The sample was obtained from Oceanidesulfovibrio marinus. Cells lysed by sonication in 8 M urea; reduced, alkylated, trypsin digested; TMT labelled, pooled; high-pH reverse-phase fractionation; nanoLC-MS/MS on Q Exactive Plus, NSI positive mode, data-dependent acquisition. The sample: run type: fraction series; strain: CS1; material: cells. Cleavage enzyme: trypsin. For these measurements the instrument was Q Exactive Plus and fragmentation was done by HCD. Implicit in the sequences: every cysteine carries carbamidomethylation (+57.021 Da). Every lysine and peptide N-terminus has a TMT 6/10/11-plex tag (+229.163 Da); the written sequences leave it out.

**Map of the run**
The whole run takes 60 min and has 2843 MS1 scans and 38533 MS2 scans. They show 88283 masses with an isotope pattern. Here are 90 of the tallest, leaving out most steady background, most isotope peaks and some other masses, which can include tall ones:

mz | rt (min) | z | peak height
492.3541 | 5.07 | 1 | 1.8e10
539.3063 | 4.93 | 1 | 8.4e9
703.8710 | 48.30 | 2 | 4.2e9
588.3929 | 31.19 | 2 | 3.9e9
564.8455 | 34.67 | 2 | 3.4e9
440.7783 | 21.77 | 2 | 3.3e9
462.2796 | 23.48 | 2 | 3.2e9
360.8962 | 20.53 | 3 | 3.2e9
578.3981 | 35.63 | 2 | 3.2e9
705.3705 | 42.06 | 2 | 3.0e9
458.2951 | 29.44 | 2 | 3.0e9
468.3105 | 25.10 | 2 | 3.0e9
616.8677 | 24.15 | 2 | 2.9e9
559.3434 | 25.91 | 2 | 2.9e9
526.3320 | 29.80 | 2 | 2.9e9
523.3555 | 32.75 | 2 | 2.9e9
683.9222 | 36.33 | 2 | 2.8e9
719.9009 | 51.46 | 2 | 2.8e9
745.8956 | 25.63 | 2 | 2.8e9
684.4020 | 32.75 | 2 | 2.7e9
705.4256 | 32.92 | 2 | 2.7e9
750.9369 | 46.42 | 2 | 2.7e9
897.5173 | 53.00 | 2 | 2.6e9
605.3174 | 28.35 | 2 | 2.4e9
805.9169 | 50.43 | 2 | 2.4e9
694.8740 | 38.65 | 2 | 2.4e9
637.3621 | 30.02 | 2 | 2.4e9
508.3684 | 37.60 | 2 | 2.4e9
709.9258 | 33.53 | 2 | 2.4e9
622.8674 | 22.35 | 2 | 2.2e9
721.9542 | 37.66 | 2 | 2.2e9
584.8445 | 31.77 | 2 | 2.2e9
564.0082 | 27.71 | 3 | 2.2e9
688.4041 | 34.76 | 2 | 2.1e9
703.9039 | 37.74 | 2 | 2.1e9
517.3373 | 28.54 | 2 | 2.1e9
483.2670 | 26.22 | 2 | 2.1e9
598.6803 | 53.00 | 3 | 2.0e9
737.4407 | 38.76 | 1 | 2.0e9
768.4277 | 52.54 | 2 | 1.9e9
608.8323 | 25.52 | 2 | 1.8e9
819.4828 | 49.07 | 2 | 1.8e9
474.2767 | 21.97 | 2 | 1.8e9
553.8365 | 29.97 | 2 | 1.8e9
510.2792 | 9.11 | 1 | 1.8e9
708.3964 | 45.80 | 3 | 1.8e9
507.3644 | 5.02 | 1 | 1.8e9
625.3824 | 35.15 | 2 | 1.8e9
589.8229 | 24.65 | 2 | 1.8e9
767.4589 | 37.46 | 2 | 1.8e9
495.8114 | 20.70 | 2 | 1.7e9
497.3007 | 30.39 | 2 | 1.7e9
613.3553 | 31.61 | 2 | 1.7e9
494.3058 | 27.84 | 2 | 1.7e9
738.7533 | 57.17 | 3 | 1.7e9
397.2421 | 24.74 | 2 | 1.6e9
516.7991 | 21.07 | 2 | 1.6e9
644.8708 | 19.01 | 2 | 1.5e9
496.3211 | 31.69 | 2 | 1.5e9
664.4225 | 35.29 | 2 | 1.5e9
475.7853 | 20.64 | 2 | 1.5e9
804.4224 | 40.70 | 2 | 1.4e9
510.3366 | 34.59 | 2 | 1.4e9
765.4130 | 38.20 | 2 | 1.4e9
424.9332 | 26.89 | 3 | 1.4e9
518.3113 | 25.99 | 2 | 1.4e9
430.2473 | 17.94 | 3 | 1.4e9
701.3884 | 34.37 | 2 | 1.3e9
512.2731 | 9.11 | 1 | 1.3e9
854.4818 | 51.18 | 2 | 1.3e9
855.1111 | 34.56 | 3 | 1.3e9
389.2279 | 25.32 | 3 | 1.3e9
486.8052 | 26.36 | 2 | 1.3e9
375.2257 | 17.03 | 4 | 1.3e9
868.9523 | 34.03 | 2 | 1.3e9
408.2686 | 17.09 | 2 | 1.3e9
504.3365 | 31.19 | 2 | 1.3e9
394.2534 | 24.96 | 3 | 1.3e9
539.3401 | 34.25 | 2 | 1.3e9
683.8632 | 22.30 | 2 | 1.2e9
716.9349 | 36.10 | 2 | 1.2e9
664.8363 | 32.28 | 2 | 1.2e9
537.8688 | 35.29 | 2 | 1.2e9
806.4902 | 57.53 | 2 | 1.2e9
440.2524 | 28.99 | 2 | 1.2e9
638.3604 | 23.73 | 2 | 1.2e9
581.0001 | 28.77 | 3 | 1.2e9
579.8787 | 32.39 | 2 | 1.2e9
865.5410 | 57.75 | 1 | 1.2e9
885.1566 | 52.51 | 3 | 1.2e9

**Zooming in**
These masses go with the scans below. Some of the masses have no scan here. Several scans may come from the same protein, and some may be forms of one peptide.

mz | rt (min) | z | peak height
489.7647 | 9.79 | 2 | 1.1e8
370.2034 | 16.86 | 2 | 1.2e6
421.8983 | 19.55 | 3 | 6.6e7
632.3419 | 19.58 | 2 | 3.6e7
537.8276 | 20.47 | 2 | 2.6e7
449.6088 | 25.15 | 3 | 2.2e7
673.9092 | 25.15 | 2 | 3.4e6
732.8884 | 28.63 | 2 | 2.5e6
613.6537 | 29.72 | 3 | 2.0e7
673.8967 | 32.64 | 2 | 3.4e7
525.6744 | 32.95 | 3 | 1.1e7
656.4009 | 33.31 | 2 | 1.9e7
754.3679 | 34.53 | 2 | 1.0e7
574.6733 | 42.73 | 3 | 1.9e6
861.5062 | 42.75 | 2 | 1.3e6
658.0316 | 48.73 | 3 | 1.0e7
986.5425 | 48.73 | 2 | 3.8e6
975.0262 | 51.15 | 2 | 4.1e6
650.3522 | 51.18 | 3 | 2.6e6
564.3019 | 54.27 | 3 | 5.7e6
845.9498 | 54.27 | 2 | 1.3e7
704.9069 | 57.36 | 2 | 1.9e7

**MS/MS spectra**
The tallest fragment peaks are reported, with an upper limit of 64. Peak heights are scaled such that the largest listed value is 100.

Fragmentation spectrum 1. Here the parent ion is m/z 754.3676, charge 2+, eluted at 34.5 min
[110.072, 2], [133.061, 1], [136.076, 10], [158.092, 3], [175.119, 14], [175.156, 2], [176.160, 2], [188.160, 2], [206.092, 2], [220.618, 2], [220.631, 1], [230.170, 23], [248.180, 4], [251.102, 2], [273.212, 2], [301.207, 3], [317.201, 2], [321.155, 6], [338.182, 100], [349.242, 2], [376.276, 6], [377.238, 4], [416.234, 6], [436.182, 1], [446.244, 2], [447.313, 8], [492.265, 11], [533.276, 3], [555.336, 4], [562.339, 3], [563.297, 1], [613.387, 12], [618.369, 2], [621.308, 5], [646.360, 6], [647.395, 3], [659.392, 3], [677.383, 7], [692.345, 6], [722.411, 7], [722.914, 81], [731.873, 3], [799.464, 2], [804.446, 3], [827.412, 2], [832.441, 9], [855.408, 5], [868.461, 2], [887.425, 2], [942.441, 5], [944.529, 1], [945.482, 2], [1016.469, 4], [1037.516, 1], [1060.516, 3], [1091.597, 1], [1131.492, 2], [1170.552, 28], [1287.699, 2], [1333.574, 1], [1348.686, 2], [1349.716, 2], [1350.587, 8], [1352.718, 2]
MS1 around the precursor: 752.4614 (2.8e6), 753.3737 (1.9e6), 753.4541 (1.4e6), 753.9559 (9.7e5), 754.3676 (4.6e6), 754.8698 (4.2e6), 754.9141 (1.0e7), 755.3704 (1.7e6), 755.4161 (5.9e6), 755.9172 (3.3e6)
Peptide call: FDEAYSIDYR - near certain
Peak annotations:
ion	m/z
y1	175.12
y2	338.18
y7	887.43
y8	1016.47
y9	1131.49
b1	377.24
b2	492.27
b3	621.31
b4	692.35
b5	855.41
b6	942.44
b8	1170.55
y1-NH3	158.09
y2-NH3	321.16
y3-NH3	436.18
b7-H2O	1037.52
a1	349.24
a5	827.41
YS internal	251.10
imm. Y	136.08
cleaved tag	230.17

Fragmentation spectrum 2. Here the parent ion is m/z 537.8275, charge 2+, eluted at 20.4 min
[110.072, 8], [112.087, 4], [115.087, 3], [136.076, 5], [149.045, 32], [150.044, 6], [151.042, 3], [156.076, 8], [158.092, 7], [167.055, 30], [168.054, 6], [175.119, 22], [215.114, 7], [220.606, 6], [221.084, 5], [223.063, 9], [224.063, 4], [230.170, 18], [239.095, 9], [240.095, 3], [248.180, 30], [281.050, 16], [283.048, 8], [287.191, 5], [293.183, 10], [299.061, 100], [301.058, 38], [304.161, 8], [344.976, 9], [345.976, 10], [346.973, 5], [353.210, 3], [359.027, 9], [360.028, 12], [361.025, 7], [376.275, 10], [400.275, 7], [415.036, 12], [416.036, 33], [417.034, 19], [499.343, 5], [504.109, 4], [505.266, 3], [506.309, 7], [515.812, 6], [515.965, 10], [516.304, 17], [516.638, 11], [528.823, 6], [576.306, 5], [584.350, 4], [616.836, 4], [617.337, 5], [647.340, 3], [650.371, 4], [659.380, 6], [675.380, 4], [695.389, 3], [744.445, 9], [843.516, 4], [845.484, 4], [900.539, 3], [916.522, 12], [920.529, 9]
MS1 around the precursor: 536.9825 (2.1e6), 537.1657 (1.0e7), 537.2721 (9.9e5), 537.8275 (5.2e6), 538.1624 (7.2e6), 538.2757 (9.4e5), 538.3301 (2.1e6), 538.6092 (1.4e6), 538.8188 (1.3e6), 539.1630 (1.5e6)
Peptide call: GLVSGTVGR - very likely
Peak annotations:
ion	m/z
y1	175.12
y6	576.31
y7	675.38
b1	287.19
b2	400.28
b3	499.34
b6	744.45
b7	843.52
b8	900.54
y1-NH3	158.09
y2-NH3	215.11
p-H2O²⁺	528.82
imm. R-NH3	112.09
cleaved tag	230.17

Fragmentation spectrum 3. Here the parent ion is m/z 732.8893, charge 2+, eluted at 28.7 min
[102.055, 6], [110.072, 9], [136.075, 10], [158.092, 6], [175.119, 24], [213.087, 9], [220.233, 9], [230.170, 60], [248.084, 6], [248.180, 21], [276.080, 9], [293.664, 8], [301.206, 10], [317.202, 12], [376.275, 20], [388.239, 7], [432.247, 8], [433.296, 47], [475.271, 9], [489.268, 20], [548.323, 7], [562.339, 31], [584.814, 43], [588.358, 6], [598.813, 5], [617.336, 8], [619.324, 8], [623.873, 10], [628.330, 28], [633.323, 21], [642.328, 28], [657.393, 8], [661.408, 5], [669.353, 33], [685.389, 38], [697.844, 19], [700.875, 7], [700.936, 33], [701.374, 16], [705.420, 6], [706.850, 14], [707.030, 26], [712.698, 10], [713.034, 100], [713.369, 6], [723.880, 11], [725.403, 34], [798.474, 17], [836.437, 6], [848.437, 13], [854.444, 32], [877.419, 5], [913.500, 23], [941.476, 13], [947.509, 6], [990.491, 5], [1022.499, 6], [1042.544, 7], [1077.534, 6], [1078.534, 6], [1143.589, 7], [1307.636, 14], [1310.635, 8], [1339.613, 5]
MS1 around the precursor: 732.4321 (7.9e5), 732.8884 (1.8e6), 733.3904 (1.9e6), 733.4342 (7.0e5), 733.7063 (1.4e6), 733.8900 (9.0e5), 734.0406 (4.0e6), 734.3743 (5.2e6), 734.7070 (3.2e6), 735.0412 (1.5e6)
Peptide call: SASIMEVASNAR - very likely
Peak annotations:
ion	m/z
y1	175.12
y6	617.34
y8	877.42
y10	1077.53
b1	317.20
b2	388.24
b3	475.27
b4	588.36
b6	848.44
b7	947.51
y1-NH3	158.09
p-H2O²⁺	723.88
imm. E	102.06
cleaved tag	230.17
y10+i	1078.53

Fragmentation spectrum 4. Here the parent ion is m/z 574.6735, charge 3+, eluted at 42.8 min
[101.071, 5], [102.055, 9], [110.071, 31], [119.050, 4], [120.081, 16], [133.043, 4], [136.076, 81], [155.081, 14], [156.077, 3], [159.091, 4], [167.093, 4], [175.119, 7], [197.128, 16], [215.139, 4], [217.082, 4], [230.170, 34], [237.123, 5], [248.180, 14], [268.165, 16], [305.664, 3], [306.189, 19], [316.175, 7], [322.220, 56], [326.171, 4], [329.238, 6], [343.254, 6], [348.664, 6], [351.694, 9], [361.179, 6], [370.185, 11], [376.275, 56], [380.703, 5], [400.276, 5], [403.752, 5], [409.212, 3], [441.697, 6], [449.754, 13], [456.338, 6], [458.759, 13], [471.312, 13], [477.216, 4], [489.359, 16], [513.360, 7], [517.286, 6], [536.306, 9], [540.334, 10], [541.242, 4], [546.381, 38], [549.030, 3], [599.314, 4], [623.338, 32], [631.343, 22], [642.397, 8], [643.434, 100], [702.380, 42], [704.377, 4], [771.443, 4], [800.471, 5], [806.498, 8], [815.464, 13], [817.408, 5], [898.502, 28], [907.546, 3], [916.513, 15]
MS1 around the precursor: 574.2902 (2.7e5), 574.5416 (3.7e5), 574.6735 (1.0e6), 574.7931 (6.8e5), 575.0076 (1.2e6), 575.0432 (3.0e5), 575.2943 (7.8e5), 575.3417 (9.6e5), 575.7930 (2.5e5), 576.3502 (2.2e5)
Peptide call: VAACALTYPGLK - near certain
Peak annotations:
ion	m/z
y1	376.28
y2	489.36
y3	546.38
y4	643.43
y4²⁺	322.22
y5	806.50
y5²⁺	403.75
y6	907.55
b1	329.24
b2	400.28
b3	471.31
b4	631.34
b5	702.38
b6	815.46
b7	916.51
b7-H2O	898.50
PG internal	155.08
LT-H2O internal	197.13
LT internal	215.14
PGL internal	268.17
imm. C(cam)	133.04
imm. Y	136.08
cleaved tag	230.17

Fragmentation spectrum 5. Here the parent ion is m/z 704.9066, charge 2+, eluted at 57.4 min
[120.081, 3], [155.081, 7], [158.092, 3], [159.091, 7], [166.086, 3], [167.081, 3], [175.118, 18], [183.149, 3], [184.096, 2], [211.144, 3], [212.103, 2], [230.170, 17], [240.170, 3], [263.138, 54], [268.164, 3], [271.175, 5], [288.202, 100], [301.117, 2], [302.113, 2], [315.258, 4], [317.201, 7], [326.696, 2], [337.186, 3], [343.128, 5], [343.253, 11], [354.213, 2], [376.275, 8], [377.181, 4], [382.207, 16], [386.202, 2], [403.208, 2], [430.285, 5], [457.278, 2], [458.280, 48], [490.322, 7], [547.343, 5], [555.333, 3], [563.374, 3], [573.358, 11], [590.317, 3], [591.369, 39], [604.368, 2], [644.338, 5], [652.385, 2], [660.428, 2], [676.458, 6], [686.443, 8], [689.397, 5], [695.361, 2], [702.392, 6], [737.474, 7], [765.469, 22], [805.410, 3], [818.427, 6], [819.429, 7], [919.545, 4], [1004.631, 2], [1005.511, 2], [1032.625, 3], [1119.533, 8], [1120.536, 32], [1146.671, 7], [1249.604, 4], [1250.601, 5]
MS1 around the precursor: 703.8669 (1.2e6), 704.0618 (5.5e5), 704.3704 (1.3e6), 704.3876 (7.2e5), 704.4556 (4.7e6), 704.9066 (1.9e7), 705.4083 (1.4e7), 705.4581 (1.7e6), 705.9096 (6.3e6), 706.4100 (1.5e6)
Peptide call: LDPPLPGLNPF - near certain
Peak annotations:
ion	m/z
y1	166.09
y2	263.14
y3	377.18
y6	644.34
b1	343.25
b2	458.28
b3	555.33
b4	652.39
b5	765.47
b7	919.55
b8	1032.63
b9	1146.67
a1	315.26
a2	430.29
a5	737.47
a8	1004.63
LPG internal	268.16
PGLN internal	382.21
imm. F	120.08
cleaved tag	230.17

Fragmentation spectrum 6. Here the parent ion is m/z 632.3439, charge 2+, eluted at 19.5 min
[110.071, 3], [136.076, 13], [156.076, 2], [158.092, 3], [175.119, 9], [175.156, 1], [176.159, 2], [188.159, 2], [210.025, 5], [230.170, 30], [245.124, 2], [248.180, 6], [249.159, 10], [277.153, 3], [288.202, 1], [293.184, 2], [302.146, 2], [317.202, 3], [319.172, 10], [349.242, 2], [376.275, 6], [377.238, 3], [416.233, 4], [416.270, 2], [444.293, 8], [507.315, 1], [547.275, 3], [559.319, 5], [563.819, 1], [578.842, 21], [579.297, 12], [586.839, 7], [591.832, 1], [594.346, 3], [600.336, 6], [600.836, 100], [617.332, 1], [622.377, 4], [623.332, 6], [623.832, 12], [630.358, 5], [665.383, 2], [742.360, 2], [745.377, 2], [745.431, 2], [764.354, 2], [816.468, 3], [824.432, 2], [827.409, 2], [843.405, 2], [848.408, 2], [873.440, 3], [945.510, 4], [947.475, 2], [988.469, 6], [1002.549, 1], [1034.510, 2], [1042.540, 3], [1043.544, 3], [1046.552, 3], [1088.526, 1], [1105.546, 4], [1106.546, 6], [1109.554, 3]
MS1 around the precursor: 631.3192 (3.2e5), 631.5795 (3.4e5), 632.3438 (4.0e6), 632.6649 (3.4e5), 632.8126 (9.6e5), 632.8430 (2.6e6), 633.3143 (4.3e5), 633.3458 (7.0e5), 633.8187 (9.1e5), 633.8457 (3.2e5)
Peptide call: SVSELAEGSR - near certain
Peak annotations:
ion	m/z
y1	175.12
y3	319.17
y8	848.41
y9	947.48
b1	317.20
b2	416.27
b5	745.43
b6	816.47
b7	945.51
y1-NH3	158.09
y2-NH3	245.12
y3-NH3	302.15
p-H2O²⁺	623.33
p-NH3²⁺	623.83
cleaved tag	230.17

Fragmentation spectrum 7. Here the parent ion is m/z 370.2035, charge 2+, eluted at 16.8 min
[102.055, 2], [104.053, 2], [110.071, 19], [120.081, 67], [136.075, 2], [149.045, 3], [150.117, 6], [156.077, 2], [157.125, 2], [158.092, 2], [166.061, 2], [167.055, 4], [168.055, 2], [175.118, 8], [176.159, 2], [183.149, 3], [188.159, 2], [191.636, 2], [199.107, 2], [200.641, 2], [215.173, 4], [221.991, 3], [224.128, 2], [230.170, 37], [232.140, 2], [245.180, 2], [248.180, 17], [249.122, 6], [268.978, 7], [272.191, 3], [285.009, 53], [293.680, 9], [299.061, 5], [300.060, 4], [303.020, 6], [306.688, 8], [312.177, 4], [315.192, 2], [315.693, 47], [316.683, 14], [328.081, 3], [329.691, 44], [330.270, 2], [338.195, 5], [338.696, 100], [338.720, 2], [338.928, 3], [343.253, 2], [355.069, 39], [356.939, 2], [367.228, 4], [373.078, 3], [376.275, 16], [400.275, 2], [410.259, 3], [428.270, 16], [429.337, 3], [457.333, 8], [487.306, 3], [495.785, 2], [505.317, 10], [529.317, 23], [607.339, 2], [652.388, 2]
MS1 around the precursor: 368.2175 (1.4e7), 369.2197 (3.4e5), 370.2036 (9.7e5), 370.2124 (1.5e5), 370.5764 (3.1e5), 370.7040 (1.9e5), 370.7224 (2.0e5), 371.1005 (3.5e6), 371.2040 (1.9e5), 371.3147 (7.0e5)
Peptide call: not identified

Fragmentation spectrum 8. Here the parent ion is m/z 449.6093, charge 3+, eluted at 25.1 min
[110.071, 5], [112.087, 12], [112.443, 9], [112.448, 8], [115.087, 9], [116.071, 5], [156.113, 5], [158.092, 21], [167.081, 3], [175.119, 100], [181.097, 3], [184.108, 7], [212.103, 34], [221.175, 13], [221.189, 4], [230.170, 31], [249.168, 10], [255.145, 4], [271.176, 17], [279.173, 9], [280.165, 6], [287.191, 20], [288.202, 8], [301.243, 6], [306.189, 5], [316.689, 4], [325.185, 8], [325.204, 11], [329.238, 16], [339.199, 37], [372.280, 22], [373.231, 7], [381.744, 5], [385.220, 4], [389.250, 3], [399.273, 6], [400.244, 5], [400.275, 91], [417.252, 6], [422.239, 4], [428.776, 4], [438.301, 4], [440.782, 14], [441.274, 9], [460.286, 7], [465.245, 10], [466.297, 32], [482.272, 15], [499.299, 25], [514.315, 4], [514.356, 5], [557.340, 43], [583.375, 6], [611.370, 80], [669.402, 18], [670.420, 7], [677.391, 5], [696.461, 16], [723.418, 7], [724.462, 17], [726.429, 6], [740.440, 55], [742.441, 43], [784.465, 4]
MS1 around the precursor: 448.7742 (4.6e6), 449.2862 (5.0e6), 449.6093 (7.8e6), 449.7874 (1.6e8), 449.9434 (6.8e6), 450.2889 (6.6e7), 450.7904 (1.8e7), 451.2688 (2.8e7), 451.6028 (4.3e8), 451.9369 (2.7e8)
Peptide call: VHPNIPATLR - near certain
Peak annotations:
ion	m/z
y1	175.12
y2	288.20
y3	389.25
y4	460.29
y5	557.34
y5²⁺	279.17
y6	670.42
y7	784.47
b1	329.24
b2	466.30
b4	677.39
b4²⁺	339.20
y1-NH3	158.09
y2-NH3	271.18
a1	301.24
a2	438.30
PNI internal	325.19
PNIP internal	422.24
imm. H	110.07
imm. R-NH3	112.09
cleaved tag	230.17

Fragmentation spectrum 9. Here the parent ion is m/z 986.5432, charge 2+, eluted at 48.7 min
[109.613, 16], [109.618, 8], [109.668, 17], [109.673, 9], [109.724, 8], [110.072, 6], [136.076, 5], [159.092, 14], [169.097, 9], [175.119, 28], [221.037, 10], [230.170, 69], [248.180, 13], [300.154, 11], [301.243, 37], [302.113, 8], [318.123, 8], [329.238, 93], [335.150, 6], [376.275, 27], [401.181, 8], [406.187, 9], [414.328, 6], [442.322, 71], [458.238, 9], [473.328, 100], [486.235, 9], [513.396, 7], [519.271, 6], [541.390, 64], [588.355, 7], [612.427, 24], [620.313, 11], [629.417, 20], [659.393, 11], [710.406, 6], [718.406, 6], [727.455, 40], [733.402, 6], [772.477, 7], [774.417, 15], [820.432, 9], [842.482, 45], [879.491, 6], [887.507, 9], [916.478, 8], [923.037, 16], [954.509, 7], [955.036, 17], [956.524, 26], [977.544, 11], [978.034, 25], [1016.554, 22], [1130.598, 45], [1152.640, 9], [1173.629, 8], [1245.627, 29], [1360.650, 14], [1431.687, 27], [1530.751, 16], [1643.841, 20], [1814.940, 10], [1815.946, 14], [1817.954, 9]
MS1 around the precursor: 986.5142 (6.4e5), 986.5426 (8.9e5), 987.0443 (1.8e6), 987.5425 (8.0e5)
Peptide call: VLVADDNPVSLTLACR - near certain
Peak annotations:
ion	m/z
y1	175.12
y2	335.15
y3	406.19
y4	519.27
y5	620.31
y6	733.40
y7	820.43
y9	1016.55
y10	1130.60
y11	1245.63
y12	1360.65
y13	1431.69
y14	1530.75
y15	1643.84
b1	329.24
b2	442.32
b3	541.39
b4	612.43
b5	727.46
b6	842.48
b7	956.52
b9	1152.64
y2-NH3	318.12
a1	301.24
a2	414.33
a3	513.40
p-NH3²⁺	978.03
cleaved tag	230.17

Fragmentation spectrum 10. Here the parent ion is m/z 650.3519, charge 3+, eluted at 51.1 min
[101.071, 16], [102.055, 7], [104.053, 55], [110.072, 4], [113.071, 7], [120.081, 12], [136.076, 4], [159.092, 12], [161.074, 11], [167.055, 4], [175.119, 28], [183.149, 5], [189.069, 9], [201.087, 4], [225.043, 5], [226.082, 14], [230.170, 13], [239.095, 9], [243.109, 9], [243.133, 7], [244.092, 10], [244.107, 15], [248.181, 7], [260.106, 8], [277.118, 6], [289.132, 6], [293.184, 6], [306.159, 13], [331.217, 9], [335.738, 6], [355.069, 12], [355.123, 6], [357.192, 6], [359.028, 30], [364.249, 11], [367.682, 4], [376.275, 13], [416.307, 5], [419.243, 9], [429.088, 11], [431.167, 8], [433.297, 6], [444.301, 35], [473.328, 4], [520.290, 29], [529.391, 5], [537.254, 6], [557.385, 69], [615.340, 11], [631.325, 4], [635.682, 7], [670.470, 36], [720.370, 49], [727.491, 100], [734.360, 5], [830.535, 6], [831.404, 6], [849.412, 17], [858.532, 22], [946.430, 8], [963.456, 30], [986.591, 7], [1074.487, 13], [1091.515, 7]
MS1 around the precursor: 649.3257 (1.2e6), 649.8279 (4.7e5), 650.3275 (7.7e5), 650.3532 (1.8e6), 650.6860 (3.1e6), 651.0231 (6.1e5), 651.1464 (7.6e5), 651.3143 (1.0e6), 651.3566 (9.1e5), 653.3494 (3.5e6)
Peptide call: TIILGMQNEAETLMR - near certain
Peak annotations:
ion	m/z
y1	175.12
y2	306.16
y3	419.24
y4	520.29
y6	720.37
y7	849.41
y8	963.46
y9	1091.52
b1	331.22
b2	444.30
b3	557.39
b4	670.47
b5	727.49
b6	858.53
b7	986.59
y2-NH3	289.13
y5-H2O	631.33
y7-H2O	831.40
y8-NH3	946.43
y9-NH3	1074.49
y9-H2O²⁺	537.25
a2	416.31
a3	529.39
a6	830.54
GM-CO internal	161.07
GM internal	189.07
EA internal	201.09
NE-H2O internal	226.08
QN internal	243.11
NE internal	244.09
MQ internal	260.11
GMQN internal	431.17
imm. Q	101.07
imm. E	102.06
imm. M	104.05
cleaved tag	230.17

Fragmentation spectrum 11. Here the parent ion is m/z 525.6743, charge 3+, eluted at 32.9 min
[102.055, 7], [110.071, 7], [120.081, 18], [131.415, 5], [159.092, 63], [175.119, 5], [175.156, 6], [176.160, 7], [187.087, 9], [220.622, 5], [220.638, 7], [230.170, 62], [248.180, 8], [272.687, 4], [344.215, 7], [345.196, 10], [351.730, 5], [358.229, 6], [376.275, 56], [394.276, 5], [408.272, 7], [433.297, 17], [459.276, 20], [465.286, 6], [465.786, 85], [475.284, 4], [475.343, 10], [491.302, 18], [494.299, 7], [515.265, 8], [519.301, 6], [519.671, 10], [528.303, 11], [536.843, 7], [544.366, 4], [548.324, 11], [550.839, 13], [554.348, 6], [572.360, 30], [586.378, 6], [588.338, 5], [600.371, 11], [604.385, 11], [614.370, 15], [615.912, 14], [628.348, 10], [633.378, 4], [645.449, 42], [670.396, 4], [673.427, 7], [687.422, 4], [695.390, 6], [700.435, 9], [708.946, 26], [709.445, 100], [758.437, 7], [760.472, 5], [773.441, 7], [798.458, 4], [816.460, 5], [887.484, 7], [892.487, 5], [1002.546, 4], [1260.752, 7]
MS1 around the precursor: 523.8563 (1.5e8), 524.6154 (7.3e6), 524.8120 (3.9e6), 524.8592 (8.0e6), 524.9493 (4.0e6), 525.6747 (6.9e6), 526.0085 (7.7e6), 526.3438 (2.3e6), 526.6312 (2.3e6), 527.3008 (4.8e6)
Peptide call: DKLDGLVK - near certain
Peak annotations:
ion	m/z
y1	376.28
y2	475.34
y4	645.45
y5	760.47
y7²⁺	615.91
b1	345.20
b2²⁺	351.73
b3²⁺	408.27
b4²⁺	465.79
b5²⁺	494.30
b6²⁺	550.84
b7²⁺	600.37
p-H2O³⁺	519.67
KLD internal	586.38
cleaved tag	230.17

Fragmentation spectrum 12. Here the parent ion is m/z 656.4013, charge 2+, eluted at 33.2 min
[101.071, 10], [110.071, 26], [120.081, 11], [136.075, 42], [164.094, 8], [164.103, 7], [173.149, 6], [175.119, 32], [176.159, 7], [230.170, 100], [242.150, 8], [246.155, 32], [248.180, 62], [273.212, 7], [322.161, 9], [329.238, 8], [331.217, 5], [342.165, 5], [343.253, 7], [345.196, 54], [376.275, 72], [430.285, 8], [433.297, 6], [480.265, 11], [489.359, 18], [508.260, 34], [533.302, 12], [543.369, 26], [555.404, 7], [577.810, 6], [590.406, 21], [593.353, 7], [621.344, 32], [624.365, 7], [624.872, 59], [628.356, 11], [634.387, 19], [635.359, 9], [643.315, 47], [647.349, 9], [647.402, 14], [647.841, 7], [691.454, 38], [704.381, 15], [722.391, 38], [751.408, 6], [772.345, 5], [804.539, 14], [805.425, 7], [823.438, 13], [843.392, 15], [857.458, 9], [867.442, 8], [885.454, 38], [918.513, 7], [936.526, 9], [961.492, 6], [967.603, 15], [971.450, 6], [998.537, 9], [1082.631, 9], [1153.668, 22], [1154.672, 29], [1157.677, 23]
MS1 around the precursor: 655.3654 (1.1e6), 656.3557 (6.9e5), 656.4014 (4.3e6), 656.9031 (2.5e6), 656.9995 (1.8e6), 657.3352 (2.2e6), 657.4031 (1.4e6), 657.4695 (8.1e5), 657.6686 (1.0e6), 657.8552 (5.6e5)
Peptide call: DYITTIK - near certain
Peak annotations:
ion	m/z
y1	376.28
y2	489.36
y3	590.41
y4	691.45
y5	804.54
y6	967.60
b1	345.20
b2	508.26
b3	621.34
b4	722.39
b5	823.44
b6	936.53
b4-H2O	704.38
b5-H2O	805.43
b6-H2O	918.51
a2	480.27
a3	593.35
imm. Y	136.08
cleaved tag	230.17
Probably co-isolated: LYESYIQAEPQGDAR [z=3] - y1 175.12, y2 246.16, b3 635.36, y6 643.32, y8 843.39, b5 885.45, y9 971.45, b6 998.54

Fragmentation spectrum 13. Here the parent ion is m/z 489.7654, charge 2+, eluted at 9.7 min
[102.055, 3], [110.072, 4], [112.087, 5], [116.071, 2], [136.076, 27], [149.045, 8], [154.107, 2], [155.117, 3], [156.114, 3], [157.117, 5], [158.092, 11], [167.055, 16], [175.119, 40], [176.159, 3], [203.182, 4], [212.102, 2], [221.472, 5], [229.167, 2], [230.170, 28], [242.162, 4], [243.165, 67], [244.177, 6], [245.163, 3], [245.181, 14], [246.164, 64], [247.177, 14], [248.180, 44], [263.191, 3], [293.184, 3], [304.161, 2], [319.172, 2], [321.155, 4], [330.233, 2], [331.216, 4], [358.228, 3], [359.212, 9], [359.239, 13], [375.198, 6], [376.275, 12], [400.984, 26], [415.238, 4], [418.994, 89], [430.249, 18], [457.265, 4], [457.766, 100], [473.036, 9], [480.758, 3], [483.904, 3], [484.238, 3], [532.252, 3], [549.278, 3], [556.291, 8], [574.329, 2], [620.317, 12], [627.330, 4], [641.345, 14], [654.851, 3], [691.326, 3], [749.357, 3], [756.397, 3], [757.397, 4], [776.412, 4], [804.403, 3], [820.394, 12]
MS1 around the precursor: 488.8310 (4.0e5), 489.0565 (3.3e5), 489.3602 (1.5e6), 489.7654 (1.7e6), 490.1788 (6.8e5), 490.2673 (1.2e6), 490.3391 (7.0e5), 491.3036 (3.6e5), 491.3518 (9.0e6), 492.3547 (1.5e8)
Peptide call: unknown

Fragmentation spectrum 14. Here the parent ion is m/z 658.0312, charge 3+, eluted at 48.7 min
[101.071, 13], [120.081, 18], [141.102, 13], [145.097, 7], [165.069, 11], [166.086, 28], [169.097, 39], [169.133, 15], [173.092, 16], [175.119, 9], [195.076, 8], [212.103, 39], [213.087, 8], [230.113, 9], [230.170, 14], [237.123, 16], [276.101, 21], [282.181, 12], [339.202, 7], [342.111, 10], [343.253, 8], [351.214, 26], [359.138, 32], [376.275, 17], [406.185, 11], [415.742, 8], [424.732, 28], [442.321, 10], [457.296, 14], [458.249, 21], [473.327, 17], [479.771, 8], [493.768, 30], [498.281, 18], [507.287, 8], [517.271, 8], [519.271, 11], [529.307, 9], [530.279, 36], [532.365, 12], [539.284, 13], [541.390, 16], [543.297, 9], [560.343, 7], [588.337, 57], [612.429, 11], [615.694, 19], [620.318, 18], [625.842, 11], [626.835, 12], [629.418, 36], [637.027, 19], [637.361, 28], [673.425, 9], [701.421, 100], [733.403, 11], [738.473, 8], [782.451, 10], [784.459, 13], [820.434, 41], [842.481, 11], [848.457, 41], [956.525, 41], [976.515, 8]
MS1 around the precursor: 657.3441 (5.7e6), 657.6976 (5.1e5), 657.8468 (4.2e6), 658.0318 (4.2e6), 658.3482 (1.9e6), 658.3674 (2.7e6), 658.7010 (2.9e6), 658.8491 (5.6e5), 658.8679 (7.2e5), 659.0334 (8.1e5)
Same neutral mass as scan 9, in a different charge state and at about the same time. Shared peaks include scan 9's b6, b7, y1, y3, y4, y5, y6 and y7.
Peptide call: VLVADDNPVSLTLACR - near certain
Peak annotations:
ion	m/z
y1	175.12
y3	406.19
y4	519.27
y5	620.32
y6	733.40
y7	820.43
b2	442.32
b3	541.39
b4	612.43
b6	842.48
b7	956.53
cleaved tag	230.17

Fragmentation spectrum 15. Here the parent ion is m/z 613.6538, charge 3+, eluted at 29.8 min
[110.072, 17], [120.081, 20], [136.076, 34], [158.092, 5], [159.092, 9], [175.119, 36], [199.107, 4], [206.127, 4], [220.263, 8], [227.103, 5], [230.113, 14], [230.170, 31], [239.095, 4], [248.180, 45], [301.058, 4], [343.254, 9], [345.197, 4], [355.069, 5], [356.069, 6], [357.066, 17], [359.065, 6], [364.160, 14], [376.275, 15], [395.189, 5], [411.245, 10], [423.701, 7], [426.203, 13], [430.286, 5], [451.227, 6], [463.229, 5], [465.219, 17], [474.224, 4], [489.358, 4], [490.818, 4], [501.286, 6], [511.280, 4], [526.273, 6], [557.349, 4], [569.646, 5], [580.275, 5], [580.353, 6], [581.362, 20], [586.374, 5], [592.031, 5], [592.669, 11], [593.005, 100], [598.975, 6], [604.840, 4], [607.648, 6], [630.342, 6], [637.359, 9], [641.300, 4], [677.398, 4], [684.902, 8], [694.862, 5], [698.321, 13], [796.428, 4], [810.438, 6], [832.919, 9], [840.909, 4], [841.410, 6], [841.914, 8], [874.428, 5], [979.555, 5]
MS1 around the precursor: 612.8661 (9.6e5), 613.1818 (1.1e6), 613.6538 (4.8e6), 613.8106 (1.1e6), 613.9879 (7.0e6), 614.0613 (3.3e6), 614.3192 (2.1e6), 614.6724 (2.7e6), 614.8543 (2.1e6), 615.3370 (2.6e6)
Peptide call: LSLTGATDRDEFER - very likely
Peak annotations:
ion	m/z
y1	175.12
y3	451.23
y4	580.28
y6²⁺	426.20
b1	343.25
b2	430.29
b10²⁺	630.34
b11²⁺	694.86
b13²⁺	832.92
y1-NH3	158.09
p-H2O³⁺	607.65
imm. F	120.08
cleaved tag	230.17

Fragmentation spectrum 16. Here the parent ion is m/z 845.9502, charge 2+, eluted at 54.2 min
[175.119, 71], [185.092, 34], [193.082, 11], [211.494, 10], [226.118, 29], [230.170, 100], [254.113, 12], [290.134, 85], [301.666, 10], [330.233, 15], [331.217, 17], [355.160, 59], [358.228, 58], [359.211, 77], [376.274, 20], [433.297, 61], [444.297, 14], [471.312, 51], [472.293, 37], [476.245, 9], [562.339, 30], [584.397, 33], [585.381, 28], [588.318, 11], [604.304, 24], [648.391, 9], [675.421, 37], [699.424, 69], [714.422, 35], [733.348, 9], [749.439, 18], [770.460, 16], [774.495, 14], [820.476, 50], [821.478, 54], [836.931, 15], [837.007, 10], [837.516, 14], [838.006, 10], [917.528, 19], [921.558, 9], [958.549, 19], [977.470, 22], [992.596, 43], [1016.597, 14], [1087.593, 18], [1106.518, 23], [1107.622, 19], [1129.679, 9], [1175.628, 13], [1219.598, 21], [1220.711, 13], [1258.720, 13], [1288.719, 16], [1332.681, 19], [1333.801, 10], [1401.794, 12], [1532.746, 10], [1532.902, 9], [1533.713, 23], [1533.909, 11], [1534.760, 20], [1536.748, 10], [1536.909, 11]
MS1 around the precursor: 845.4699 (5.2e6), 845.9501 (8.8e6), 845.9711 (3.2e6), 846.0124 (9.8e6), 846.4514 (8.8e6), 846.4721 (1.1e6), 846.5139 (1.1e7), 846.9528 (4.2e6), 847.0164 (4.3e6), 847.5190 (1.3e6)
Peptide call: EILEMIEQTAER - near certain
Peak annotations:
ion	m/z
y1	175.12
y4	476.25
y5	604.30
y6	733.35
y8	977.47
y9	1106.52
y10	1219.60
y11	1332.68
b1	359.21
b2	472.29
b3	585.38
b4	714.42
b6	958.55
b7	1087.59
a1	331.22
a2	444.30
cleaved tag	230.17
Probably co-isolated: QLIDAFVLEGK [z=2] - y1 376.27, y2 433.30, b2 471.31, y3 562.34, b3 584.40, y4 675.42, b4 699.42, b5 770.46, y5 774.50, b6 917.53, y6 921.56, y7 992.60, b7 1016.60, y8 1107.62, b8 1129.68, y9 1220.71, b9 1258.72

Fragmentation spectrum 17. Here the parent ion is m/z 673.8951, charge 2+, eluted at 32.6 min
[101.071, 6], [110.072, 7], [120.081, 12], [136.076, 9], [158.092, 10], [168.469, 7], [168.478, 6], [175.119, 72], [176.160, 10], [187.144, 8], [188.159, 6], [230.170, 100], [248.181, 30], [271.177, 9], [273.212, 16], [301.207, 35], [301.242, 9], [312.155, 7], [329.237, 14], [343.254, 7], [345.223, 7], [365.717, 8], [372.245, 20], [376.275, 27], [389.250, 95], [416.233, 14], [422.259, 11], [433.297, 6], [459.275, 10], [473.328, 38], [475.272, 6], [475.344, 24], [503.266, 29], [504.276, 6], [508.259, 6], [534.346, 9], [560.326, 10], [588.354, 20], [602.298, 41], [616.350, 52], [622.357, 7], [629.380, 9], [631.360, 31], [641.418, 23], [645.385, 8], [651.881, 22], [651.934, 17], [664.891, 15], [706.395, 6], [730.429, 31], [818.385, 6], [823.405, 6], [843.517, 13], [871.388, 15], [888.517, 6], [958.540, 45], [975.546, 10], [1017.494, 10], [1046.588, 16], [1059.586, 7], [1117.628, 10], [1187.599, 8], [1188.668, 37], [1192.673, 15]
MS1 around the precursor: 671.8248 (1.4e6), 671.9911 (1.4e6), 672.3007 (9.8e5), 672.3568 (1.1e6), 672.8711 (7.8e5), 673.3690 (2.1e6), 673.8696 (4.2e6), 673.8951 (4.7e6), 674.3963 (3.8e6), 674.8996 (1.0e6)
Peptide call: AASTAVLDTIR - near certain
Peak annotations:
ion	m/z
y1	175.12
y3	389.25
y4	504.28
y8	888.52
y9	975.55
y10	1046.59
b1	301.21
b2	372.25
b3	459.28
b4	560.33
b5	631.36
b6	730.43
b7	843.52
b8	958.54
b9	1059.59
y1-NH3	158.09
y2-NH3	271.18
a1	273.21
p-H2O²⁺	664.89
cleaved tag	230.17

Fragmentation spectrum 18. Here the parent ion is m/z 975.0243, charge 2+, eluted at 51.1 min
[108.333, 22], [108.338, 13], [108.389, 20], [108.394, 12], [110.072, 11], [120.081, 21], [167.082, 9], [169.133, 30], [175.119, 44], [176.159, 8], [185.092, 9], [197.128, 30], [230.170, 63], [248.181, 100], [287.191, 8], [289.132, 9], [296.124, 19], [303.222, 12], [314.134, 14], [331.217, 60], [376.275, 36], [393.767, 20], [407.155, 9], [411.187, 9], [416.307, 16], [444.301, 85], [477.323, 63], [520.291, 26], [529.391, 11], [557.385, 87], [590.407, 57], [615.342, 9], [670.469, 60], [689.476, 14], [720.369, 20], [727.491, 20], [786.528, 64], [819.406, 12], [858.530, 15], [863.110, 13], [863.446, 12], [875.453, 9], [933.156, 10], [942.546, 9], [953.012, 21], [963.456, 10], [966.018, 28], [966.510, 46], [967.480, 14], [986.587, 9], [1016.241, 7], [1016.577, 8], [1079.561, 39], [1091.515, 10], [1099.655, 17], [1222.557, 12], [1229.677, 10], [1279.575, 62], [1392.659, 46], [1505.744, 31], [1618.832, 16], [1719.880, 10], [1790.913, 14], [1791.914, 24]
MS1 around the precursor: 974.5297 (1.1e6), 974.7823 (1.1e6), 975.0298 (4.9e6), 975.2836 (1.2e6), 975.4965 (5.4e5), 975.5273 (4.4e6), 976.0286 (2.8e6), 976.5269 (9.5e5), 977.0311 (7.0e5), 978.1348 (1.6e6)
Same neutral mass as scan 10, at another charge and at about the same time. The peaks in common include scan 10's b5, b6, b7, y1, y4, y6, y8 and y9.
Peptide call: TIILGMQNEAETLMR - near certain
Peak annotations:
ion	m/z
y1	175.12
y4	520.29
y6	720.37
y8	963.46
y9	1091.52
y10	1222.56
y11	1279.58
y12	1392.66
y13	1505.74
y14	1618.83
b1	331.22
b2	444.30
b3	557.39
b4	670.47
b5	727.49
b6	858.53
b7	986.59
b9	1229.68
y2-NH3	289.13
a1	303.22
a2	416.31
a3	529.39
p-H2O²⁺	966.02
p-NH3²⁺	966.51
cleaved tag	230.17

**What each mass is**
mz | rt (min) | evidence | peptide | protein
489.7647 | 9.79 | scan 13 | unknown | -
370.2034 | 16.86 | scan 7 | unknown | -
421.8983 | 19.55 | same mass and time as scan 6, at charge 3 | SVSELAEGSR | Chemotaxis protein (A0A6P1ZG52)
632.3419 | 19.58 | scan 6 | SVSELAEGSR | Chemotaxis protein (A0A6P1ZG52)
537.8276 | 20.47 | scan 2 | GLVSGTVGR | PLP-dependent aminotransferase family protein (A0A6P1ZC54)
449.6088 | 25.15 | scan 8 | VHPNIPATLR | Sensory/regulatory protein RpfC (A0A6P1ZCD9)
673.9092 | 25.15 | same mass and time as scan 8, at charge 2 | VHPNIPATLR | Sensory/regulatory protein RpfC (A0A6P1ZCD9)
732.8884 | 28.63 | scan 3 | SASIMEVASNAR | Chemotaxis protein (A0A6P1ZG52)
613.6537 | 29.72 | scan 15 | LSLTGATDRDEFER | PLP-dependent aminotransferase family protein (A0A6P1ZC54)
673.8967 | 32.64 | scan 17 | AASTAVLDTIR | Exonuclease (A0ABX6NLB7)
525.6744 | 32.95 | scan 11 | DKLDGLVK | flgK
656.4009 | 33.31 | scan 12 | DYITTIK | Sensory/regulatory protein RpfC (A0A6P1ZCD9)
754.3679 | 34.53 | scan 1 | FDEAYSIDYR | flgK
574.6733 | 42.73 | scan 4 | VAACALTYPGLK | PLP-dependent aminotransferase family protein (A0A6P1ZC54)
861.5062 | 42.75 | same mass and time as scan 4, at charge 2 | VAACALTYPGLK | PLP-dependent aminotransferase family protein (A0A6P1ZC54)
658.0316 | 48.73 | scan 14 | VLVADDNPVSLTLACR | Sensory/regulatory protein RpfC (A0A6P1ZCD9)
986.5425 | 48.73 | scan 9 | VLVADDNPVSLTLACR | Sensory/regulatory protein RpfC (A0A6P1ZCD9)
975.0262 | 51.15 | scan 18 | TIILGMQNEAETLMR | Chemotaxis protein (A0A6P1ZG52)
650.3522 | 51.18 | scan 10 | TIILGMQNEAETLMR | Chemotaxis protein (A0A6P1ZG52)
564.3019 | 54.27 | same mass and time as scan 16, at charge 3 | EILEMIEQTAER | Chemotaxis protein (A0A6P1ZG52)
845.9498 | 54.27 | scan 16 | EILEMIEQTAER | Chemotaxis protein (A0A6P1ZG52)
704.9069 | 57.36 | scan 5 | LDPPLPGLNPF | Exonuclease (A0ABX6NLB7)

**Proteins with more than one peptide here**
- Scans 1 and 11: 2 peptides of Flagellar hook-associated protein 1 (flgK, A0A6P1ZI35). These scans cover residues 45-54 and 421-428 of its 725 residues.
- Scans 2, 4 and 15: 3 peptides of PLP-dependent aminotransferase family protein (DQK91_17425, A0A6P1ZC54). These scans cover residues 66-74, 186-197 and 428-441 of its 454 residues.
- Scans 3, 6, 10, 16 and 18: 4 peptides of Chemotaxis protein (DQK91_16940, A0A6P1ZG52). These scans cover residues 283-304, 319-333 and 442-453 of its 524 residues.
- Scans 5 and 17: 2 peptides of Exonuclease (E8L03_16520, A0ABX6NLB7). These scans cover residues 255-276 of its 281 residues.
- Scans 8, 9, 12 and 14: 3 peptides of Sensory/regulatory protein RpfC (DQK91_20235, A0A6P1ZCD9). These scans cover residues 185-191, 250-259 and 407-422 of its 539 residues.